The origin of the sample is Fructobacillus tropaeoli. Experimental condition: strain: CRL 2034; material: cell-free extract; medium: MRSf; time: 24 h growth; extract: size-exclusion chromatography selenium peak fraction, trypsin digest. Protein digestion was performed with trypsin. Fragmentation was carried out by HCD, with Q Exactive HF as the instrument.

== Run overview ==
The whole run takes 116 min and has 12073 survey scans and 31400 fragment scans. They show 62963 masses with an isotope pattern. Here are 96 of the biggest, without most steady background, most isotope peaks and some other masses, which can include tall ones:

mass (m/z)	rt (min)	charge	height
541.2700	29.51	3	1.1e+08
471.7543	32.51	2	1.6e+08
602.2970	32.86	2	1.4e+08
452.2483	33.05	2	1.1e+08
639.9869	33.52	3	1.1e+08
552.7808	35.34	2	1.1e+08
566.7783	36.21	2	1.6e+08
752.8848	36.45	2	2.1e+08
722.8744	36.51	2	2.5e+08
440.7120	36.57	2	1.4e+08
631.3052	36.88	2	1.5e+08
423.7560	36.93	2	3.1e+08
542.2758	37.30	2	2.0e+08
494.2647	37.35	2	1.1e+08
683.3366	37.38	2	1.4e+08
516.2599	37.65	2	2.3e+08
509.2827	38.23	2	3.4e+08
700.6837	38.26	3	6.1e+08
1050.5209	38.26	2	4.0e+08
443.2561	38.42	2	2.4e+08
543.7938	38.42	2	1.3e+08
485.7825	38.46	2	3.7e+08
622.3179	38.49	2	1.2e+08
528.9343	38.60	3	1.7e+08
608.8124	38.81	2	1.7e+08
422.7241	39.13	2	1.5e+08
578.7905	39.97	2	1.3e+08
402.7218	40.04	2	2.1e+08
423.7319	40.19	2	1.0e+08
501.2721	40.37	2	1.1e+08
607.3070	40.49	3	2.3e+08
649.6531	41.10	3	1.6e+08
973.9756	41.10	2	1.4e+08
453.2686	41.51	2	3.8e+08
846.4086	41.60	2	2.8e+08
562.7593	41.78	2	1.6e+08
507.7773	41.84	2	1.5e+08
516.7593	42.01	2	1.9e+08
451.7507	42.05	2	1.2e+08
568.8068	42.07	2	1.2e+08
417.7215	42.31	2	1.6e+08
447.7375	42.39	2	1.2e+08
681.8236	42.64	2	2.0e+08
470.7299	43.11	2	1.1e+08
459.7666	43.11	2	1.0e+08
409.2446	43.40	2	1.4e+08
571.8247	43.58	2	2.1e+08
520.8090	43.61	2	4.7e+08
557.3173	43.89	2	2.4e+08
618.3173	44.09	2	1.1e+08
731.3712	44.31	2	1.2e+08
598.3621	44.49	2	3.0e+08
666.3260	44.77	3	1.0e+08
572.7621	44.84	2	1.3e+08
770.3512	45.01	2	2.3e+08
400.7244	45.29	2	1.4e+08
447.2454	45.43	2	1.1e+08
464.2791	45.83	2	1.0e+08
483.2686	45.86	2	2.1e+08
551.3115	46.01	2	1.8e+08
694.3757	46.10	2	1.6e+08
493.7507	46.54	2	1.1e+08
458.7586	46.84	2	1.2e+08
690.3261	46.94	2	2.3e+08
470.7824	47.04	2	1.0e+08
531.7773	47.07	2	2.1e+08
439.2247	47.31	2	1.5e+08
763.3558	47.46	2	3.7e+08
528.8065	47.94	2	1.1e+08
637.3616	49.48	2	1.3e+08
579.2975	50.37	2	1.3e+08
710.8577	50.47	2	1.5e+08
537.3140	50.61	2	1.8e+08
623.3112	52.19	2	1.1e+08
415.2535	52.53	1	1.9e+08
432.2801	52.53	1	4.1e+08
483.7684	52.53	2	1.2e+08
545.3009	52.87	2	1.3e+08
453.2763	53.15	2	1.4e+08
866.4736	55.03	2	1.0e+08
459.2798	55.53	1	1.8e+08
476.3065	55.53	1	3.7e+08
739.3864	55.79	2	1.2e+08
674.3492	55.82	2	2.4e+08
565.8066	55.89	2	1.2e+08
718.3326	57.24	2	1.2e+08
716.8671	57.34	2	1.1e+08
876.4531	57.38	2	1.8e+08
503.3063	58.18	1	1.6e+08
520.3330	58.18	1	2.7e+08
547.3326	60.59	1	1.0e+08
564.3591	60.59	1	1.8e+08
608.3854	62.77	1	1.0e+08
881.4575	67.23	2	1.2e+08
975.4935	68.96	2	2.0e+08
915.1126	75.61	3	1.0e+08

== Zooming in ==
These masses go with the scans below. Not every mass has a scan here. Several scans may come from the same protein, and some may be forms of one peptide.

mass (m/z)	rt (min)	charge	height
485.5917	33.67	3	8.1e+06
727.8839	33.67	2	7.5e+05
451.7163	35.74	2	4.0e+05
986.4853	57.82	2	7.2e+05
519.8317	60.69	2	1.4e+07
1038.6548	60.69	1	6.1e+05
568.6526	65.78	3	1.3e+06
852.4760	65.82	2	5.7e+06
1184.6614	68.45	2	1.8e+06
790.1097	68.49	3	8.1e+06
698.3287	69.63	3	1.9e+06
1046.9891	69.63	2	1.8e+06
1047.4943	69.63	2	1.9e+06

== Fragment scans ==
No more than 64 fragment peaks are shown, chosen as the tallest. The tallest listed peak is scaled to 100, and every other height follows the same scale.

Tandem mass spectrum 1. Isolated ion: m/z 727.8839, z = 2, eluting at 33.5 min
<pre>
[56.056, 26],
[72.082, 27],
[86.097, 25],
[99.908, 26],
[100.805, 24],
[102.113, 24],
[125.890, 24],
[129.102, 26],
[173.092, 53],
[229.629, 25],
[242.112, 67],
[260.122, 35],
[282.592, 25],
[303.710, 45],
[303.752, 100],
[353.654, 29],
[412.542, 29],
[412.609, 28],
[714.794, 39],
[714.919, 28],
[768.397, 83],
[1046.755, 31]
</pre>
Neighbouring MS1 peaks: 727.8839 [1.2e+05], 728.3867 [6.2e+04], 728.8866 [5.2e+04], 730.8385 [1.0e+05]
Proposed peptide: TASVNTIPHSTGAAK (prob. 60%)
Protein: Glyceraldehyde-3-phosphate dehydrogenase (gapA1, A0A3F3H9C5), if the peptide is right
Fragment matches: imm. V (72.082); imm. L/I (86.097); y(1)-H2O+ (129.102); b(2)+ (173.092); b(3)-H2O+ (242.112); b(3)+ (260.122); y(8)+ (768.397)

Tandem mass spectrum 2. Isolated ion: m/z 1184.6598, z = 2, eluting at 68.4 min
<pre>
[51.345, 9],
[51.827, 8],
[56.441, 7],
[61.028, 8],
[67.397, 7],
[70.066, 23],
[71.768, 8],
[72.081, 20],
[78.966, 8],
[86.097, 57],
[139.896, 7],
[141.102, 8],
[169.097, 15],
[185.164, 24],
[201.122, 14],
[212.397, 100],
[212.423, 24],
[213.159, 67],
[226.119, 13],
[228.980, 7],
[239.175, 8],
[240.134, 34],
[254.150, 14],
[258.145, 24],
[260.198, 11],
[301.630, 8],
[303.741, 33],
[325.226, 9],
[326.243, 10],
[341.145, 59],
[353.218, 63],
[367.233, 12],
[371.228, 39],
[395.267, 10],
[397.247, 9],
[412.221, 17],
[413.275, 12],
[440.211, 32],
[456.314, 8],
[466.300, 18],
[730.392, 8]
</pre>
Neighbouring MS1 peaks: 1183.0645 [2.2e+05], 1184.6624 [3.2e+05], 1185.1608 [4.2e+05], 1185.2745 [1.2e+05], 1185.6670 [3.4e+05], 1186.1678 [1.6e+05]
Proposed peptide: VLISAPAGDVPTVVYGVNQDILK (prob. 60%)
Protein: Glyceraldehyde-3-phosphate dehydrogenase (gapA1, A0A3F3H9C5), if the peptide is right
Fragment matches: imm. P (70.066); imm. V (72.081); imm. L/I (86.097); a(2)+ (185.164); b(2)+ (213.159); internal PAG (226.119); internal APA (240.134); y(2)+ (260.198); b(3)+ (326.243); internal PAGD (341.145); b(4)-H2O+ (395.267); internal VPTV (397.247); b(4)+ (413.275); internal PAGDV (440.211); b(5)-H2O+ (466.300)

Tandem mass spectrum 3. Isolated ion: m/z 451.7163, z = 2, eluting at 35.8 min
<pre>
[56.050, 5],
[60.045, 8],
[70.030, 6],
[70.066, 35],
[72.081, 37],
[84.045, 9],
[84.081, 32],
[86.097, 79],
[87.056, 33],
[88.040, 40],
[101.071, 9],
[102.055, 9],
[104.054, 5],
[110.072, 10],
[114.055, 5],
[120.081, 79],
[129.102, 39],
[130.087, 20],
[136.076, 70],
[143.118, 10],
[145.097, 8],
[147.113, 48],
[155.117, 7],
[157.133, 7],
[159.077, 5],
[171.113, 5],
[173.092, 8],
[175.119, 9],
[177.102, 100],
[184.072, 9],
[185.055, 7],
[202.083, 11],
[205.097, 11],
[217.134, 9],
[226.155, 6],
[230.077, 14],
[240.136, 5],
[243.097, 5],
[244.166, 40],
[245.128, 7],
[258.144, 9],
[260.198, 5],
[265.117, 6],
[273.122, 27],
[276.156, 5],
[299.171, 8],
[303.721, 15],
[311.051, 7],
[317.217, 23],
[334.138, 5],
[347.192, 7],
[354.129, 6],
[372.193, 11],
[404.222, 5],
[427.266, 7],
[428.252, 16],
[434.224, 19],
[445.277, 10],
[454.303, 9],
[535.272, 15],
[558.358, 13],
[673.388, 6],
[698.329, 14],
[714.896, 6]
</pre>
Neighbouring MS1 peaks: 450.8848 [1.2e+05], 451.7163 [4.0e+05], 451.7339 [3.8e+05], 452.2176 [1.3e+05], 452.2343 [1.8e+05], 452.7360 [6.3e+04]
Proposed peptide: GFYTSAEK (prob. 99%)
Protein: Glyceraldehyde-3-phosphate dehydrogenase (gapA1, A0A3F3H9C5)
Fragment matches: imm. S (60.045); imm. E-H2O (84.045); imm. K-NH3 (84.081); imm. E (102.055); imm. F (120.081); y(1)-H2O+ (129.102); y(1)-NH3+ (130.087); imm. Y (136.076); y(1)+ (147.113); a(2)+ (177.102); b(2)+ (205.097); y(2)-H2O+ (258.144); y(2)+ (276.156); y(3)+ (347.192); y(4)+ (434.224); y(5)+ (535.272); y(6)+ (698.329)

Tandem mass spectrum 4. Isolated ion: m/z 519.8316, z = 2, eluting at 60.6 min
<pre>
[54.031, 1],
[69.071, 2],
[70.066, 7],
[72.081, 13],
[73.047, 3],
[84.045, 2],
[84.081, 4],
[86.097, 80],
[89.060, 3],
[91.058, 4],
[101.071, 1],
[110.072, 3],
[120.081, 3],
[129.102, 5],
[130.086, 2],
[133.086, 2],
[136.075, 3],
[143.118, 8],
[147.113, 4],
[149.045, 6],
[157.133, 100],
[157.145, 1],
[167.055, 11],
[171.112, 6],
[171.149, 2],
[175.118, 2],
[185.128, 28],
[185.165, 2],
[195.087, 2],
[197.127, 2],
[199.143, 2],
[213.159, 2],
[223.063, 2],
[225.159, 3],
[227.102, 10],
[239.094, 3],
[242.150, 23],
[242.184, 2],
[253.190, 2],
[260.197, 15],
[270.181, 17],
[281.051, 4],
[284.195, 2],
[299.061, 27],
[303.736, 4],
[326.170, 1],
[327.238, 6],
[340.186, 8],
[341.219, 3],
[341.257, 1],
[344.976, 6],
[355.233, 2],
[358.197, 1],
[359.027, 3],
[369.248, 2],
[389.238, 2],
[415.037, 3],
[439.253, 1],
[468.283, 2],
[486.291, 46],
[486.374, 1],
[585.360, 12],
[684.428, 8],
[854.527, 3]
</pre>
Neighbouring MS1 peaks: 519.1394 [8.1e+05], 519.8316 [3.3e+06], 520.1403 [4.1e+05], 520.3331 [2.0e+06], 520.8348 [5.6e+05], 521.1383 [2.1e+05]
Proposed peptide: AIGLVVPELK (prob. 99%)
Protein: Glyceraldehyde-3-phosphate dehydrogenase (gapA1, A0A3F3H9C5)
Fragment matches: imm. P (70.066); imm. V (72.081); imm. E-H2O (84.045); imm. K-NH3 (84.081); imm. L/I (86.097); y(1)-H2O+ (129.102); y(1)-NH3+ (130.086); internal IG-CO (143.118); y(1)+ (147.113); a(2)+ (157.133); internal IG (171.112); internal VV-CO (171.149); b(2)+ (185.128); internal LV-CO (185.165); internal VP (197.127); internal VV (199.143); internal LV (213.159); internal PE (227.102); b(3)+ (242.150); y(2)-H2O+ (242.184); y(2)+ (260.197); internal GLV (270.181); internal IGL (284.195); internal VPE (326.170); a(4)+ (327.238); internal PEL (340.186); b(4)+ (355.233); internal GLVV (369.248); y(3)+ (389.238); internal VPEL (439.253); y(4)-H2O+ (468.283); y(4)+ (486.291); y(5)+ (585.360); y(6)+ (684.428); y(8)+ (854.527)

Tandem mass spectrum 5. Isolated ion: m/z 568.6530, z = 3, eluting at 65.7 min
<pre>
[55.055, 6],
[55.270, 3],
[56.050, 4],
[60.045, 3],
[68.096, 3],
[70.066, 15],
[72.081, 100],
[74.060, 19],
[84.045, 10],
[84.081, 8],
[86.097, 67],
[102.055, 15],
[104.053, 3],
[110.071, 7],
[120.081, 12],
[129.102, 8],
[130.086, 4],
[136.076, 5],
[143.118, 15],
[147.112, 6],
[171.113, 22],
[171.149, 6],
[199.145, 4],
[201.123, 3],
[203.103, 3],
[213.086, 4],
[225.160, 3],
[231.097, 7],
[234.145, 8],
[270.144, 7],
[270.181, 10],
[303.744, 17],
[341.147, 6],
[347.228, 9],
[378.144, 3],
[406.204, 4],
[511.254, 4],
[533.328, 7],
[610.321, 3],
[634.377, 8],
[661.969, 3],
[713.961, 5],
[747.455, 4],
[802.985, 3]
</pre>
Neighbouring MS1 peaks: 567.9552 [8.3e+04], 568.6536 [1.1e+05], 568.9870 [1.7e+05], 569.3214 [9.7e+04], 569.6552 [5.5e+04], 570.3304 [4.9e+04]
Proposed peptide: VAVVDGSVTELTSVLSK (prob. 99%)
Protein: Glyceraldehyde-3-phosphate dehydrogenase (gapA1, A0A3F3H9C5)
Fragment matches: imm. S (60.045); imm. V (72.081); y(1)++ (74.060); imm. E-H2O (84.045); imm. K-NH3 (84.081); imm. L/I (86.097); imm. E (102.055); y(1)-H2O+ (129.102); y(1)-NH3+ (130.086); a(2)+ (143.118); y(1)+ (147.112); b(2)+ (171.113); internal VV-CO (171.149); internal VV (199.145); internal VT (201.123); internal TE-CO (203.103); internal TE-H2O (213.086); internal TE (231.097); y(2)+ (234.145); b(3)+ (270.181); y(3)+ (347.228); y(5)+ (533.328); b(7)-H2O+ (610.321); y(6)+ (634.377); y(7)+ (747.455)

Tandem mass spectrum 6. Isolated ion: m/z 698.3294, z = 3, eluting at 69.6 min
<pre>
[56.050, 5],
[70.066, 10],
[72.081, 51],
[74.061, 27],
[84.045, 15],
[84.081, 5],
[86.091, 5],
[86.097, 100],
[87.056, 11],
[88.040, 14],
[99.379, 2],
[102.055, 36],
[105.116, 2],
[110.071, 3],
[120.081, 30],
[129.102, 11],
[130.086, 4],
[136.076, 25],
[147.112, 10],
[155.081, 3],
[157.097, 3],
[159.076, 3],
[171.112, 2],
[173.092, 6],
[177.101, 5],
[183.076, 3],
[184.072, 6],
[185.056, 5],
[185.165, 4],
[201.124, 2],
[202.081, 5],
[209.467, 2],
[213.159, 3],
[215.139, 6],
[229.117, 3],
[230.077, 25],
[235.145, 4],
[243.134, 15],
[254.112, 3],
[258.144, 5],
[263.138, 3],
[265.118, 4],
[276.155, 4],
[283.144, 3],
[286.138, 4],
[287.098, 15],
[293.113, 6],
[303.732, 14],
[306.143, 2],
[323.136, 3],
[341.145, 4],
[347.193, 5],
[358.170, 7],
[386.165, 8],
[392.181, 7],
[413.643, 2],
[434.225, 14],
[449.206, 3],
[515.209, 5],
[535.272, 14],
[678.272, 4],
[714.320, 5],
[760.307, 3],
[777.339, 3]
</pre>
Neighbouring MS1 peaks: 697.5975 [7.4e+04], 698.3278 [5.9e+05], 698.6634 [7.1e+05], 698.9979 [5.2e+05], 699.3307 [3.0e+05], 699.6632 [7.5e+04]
Compared with scan 3, the neutral mass is about 1190.55 Da heavier. Recurring here: that scan's y(1)+, y(2)+, y(3)+, y(4)+ and y(5)+.
Proposed peptide: NDGVEYVLEATGFYTSAEK (prob. 99%)
Protein: Glyceraldehyde-3-phosphate dehydrogenase (gapA1, A0A3F3H9C5)
Fragment matches: imm. V (72.081); y(1)++ (74.061); imm. E-H2O (84.045); imm. K-NH3 (84.081); imm. L/I (86.097); a(1)+ (87.056); imm. D (88.040); imm. E (102.055); imm. F (120.081); y(1)-H2O+ (129.102); y(1)-NH3+ (130.086); imm. Y (136.076); y(1)+ (147.112); internal AT-H2O (155.081); internal GV (157.097); internal TG (159.076); internal AT (173.092); internal VL-CO (185.165); internal VE-CO (201.124); a(2)+ (202.081); internal VL (213.159); internal LE-CO (215.139); internal VE (229.117); b(2)+ (230.077); internal YV-CO (235.145); internal LE (243.134); y(2)-H2O+ (258.144); internal YV (263.138); internal YT (265.118); y(2)+ (276.155); internal GVE (286.138); b(3)+ (287.098); internal EY (293.113); internal TGF (306.143); y(3)+ (347.193); a(4)+ (358.170); b(4)+ (386.165); internal VEY (392.181); y(4)+ (434.225); b(5)+ (515.209); y(5)+ (535.272); b(6)+ (678.272); b(7)-NH3+ (760.307); b(7)+ (777.339)

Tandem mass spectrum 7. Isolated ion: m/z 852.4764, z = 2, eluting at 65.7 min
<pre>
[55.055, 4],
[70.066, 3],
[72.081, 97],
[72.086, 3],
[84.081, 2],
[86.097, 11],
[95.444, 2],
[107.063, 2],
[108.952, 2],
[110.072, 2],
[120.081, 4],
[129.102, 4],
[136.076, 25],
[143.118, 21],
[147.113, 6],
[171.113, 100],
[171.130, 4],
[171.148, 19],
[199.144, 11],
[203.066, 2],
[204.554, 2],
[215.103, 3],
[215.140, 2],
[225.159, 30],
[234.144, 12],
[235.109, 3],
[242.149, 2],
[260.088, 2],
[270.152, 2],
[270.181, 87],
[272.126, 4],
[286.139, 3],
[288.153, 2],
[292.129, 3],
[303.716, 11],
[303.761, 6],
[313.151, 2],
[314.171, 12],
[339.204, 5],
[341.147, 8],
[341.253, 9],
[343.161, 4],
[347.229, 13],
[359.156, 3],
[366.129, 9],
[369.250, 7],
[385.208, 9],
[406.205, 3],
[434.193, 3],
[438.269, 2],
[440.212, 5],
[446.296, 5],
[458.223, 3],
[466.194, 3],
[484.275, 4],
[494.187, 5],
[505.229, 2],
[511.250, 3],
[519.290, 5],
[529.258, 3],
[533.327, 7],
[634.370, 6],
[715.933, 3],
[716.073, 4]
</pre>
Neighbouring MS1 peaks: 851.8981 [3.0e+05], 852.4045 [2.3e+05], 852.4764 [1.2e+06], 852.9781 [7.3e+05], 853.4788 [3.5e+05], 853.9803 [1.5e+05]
The same neutral mass as scan 5, at another charge and at about the same time. The peaks in common include scan 5's b(2)+, b(3)+, y(1)+, y(2)+, y(3)+, y(5)+ and y(6)+.
Proposed peptide: VAVVDGSVTELTSVLSK (prob. 99%)
Protein: Glyceraldehyde-3-phosphate dehydrogenase (gapA1, A0A3F3H9C5)
Fragment matches: imm. V (72.081); imm. K-NH3 (84.081); imm. L/I (86.097); y(1)-H2O+ (129.102); a(2)+ (143.118); y(1)+ (147.113); b(2)+ (171.113); internal VV-CO (171.148); internal VV (199.144); internal VD (215.103); internal LT (215.140); y(2)+ (234.144); internal DGS (260.088); b(3)+ (270.181); internal VDG (272.126); internal SVT (288.153); internal VVD (314.171); a(4)+ (341.253); y(3)+ (347.229); internal VDGS (359.156); b(4)+ (369.250); internal AVVD (385.208); y(4)+ (446.296); b(5)+ (484.275); y(5)+ (533.327); y(6)+ (634.370)

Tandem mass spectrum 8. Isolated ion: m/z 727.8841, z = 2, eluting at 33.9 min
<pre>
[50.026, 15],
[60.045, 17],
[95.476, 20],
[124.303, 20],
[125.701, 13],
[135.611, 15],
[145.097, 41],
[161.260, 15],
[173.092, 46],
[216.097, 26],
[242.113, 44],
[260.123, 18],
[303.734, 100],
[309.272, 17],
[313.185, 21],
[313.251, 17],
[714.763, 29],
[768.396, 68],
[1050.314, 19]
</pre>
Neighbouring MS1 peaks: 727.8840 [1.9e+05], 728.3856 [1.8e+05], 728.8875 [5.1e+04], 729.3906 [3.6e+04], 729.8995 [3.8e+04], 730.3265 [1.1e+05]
Proposed peptide: TASVNTIPHSTGAAK (prob. 60%)
Protein: Glyceraldehyde-3-phosphate dehydrogenase (gapA1, A0A3F3H9C5), if the peptide is right
Fragment matches: imm. S (60.045); a(2)+ (145.097); b(2)+ (173.092); b(3)-H2O+ (242.113); b(3)+ (260.123); y(8)+ (768.396)

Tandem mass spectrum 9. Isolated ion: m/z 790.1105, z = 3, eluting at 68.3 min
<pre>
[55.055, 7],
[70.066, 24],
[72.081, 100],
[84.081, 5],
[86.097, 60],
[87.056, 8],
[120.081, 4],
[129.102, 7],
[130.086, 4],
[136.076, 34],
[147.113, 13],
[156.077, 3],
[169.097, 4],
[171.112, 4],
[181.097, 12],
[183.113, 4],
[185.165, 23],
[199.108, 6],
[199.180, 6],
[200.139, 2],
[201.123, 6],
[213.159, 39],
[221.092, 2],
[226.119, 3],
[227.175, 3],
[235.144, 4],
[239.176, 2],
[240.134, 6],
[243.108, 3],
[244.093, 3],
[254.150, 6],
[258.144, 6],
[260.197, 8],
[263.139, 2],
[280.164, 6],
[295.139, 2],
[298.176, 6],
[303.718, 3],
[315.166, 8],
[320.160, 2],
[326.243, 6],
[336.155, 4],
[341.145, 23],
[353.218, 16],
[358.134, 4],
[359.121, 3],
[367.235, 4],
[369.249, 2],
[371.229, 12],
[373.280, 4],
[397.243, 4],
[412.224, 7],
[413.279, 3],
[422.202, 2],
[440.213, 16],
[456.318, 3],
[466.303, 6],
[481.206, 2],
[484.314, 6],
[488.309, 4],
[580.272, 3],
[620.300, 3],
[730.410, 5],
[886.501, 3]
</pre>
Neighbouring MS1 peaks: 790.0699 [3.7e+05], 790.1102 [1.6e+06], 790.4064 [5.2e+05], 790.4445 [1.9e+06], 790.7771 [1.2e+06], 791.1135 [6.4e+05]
Proposed peptide: VLISAPAGDVPTVVYGVNQDILK (prob. 90%)
Protein: Glyceraldehyde-3-phosphate dehydrogenase (gapA1, A0A3F3H9C5)
Fragment matches: imm. P (70.066); imm. V (72.081); imm. K-NH3 (84.081); imm. L/I (86.097); imm. N (87.056); y(1)-H2O+ (129.102); y(1)-NH3+ (130.086); imm. Y (136.076); y(1)+ (147.113); internal AP (169.097); internal PT-CO (171.112); internal PT-H2O (181.097); internal IS-H2O (183.113); a(2)+ (185.165); internal PT (199.108); internal LI-CO (199.180); internal IS (201.123); b(2)+ (213.159); internal YG (221.092); internal PAG (226.119); internal LI (227.175); internal VY-CO (235.144); internal APA (240.134); internal NQ (243.108); internal QD (244.093); y(2)+ (260.197); internal VY (263.139); internal VPT-H2O (280.164); internal VPT (298.176); internal VYG (320.160); b(3)+ (326.243); internal PAGD (341.145); internal NQD (358.134); y(3)+ (373.280); internal VPTV (397.243); b(4)+ (413.279); internal PAGDV (440.213); a(5)+ (456.318); b(5)-H2O+ (466.303); b(5)+ (484.314); y(4)+ (488.309); y(6)+ (730.410); y(8)+ (886.501)

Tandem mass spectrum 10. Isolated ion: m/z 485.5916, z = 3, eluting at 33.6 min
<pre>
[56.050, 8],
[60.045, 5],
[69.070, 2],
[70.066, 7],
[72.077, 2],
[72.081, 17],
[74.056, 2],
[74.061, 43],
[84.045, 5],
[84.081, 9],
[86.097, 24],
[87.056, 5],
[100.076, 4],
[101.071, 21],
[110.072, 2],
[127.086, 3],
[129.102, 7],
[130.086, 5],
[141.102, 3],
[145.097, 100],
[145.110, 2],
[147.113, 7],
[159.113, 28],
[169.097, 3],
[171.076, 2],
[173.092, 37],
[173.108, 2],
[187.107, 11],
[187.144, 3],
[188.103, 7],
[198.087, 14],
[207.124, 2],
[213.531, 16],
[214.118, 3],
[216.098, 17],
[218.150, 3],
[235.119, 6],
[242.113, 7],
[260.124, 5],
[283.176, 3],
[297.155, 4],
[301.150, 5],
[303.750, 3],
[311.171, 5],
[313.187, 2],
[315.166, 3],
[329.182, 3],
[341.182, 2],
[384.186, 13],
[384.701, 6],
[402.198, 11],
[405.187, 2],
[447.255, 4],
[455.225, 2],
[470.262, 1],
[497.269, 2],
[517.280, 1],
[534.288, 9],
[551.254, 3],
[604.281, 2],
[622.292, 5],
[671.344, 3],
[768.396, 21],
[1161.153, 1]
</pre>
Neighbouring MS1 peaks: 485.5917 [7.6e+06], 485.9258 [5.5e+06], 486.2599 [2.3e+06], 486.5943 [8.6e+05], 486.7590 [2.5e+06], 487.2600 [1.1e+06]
Proposed peptide: TASVNTIPHSTGAAK (prob. 99%)
Protein: Glyceraldehyde-3-phosphate dehydrogenase (gapA1, A0A3F3H9C5)
Fragment matches: imm. S (60.045); imm. P (70.066); imm. V (72.081); y(1)++ (74.061); imm. K-NH3 (84.081); imm. L/I (86.097); imm. N (87.056); imm. H (110.072); y(1)-H2O+ (129.102); y(1)-NH3+ (130.086); y(3)++ (145.097); y(1)+ (147.113); internal SV-CO (159.113); internal SV-H2O (169.097); b(2)+ (173.092); internal SV (187.107); internal NT-CO (188.103); internal NT-H2O (198.087); internal PH-CO (207.124); internal VN (214.118); internal NT (216.098); y(2)+ (218.150); internal PH (235.119); b(3)-H2O+ (242.113); b(3)+ (260.124); internal VNT-H2O (297.155); internal SVN (301.150); internal VNT (315.166); y(4)-NH3+ (329.182); b(4)-H2O+ (341.182); y(8)++ (384.701); internal SVNT (402.198); y(5)+ (447.255); b(5)-H2O+ (455.225); y(6)+ (534.288); internal PHSTGA (551.254); y(7)+ (671.344); y(8)+ (768.396)

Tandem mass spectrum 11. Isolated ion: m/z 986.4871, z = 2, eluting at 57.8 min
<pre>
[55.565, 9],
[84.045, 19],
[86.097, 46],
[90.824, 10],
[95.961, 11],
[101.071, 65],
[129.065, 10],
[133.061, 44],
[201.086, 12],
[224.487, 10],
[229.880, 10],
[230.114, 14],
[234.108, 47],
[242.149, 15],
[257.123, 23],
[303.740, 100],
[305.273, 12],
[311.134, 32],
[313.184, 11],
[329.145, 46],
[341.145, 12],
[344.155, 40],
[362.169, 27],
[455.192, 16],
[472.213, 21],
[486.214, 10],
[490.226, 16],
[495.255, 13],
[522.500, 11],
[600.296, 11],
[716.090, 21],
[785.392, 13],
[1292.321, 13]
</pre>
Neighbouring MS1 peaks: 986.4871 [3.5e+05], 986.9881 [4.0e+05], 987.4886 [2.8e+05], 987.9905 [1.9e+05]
Proposed peptide: not identified

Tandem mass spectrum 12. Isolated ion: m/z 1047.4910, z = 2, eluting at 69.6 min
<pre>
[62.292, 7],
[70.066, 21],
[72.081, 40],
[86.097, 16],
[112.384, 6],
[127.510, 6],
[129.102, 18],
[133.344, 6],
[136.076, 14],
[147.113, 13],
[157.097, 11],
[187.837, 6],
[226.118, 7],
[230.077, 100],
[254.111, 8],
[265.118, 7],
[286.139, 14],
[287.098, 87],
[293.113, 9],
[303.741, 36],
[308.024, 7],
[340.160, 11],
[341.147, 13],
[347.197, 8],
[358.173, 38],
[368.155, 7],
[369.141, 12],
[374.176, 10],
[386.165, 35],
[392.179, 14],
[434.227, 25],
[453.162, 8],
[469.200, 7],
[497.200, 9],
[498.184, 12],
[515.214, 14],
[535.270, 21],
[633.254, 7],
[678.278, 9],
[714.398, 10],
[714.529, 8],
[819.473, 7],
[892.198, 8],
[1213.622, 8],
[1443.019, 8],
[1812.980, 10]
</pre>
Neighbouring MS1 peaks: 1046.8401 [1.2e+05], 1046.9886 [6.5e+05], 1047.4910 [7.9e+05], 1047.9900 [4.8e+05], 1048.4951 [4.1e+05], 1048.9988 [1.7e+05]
Proposed peptide: NDGVEYVLEATGFYTSAEK picked at isotope +1 (prob. 99%)
Protein: Glyceraldehyde-3-phosphate dehydrogenase (gapA1, A0A3F3H9C5)
Fragment matches: imm. V (72.081); imm. L/I (86.097); y(1)-H2O+ (129.102); imm. Y (136.076); y(1)+ (147.113); internal GV (157.097); b(2)+ (230.077); internal YT (265.118); internal GVE (286.139); b(3)+ (287.098); internal EY (293.113); y(3)+ (347.197); a(4)+ (358.173); b(4)-H2O+ (368.155); b(4)-NH3+ (369.141); b(4)+ (386.165); internal VEY (392.179); y(4)+ (434.227); b(5)-H2O+ (497.200); b(5)-NH3+ (498.184); b(5)+ (515.214); y(5)+ (535.270); b(6)+ (678.278)

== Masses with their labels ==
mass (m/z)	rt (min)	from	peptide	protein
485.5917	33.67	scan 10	TASVNTIPHSTGAAK	gapA1
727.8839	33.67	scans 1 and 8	TASVNTIPHSTGAAK (uncertain)	gapA1, if the peptide is right
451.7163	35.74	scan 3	GFYTSAEK	gapA1
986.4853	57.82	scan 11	unassigned	-
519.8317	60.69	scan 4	AIGLVVPELK	gapA1
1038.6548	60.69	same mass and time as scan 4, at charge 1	AIGLVVPELK	gapA1
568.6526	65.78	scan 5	VAVVDGSVTELTSVLSK	gapA1
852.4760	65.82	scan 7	VAVVDGSVTELTSVLSK	gapA1
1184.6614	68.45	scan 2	VLISAPAGDVPTVVYGVNQDILK (uncertain)	gapA1, if the peptide is right
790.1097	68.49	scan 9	VLISAPAGDVPTVVYGVNQDILK	gapA1
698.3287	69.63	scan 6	NDGVEYVLEATGFYTSAEK	gapA1
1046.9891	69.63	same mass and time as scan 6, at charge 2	NDGVEYVLEATGFYTSAEK	gapA1
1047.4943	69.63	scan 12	NDGVEYVLEATGFYTSAEK picked at isotope +1	gapA1

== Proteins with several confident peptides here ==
- Scans 3, 4, 5, 6, 7, 9, 10 and 12: 6 peptides of Glyceraldehyde-3-phosphate dehydrogenase (gapA1, A0A3F3H9C5). These scans cover residues 92-110, 122-144, 204-228 and 238-254 of its 336 residues. Scans 1, 2 and 8 may belong here too.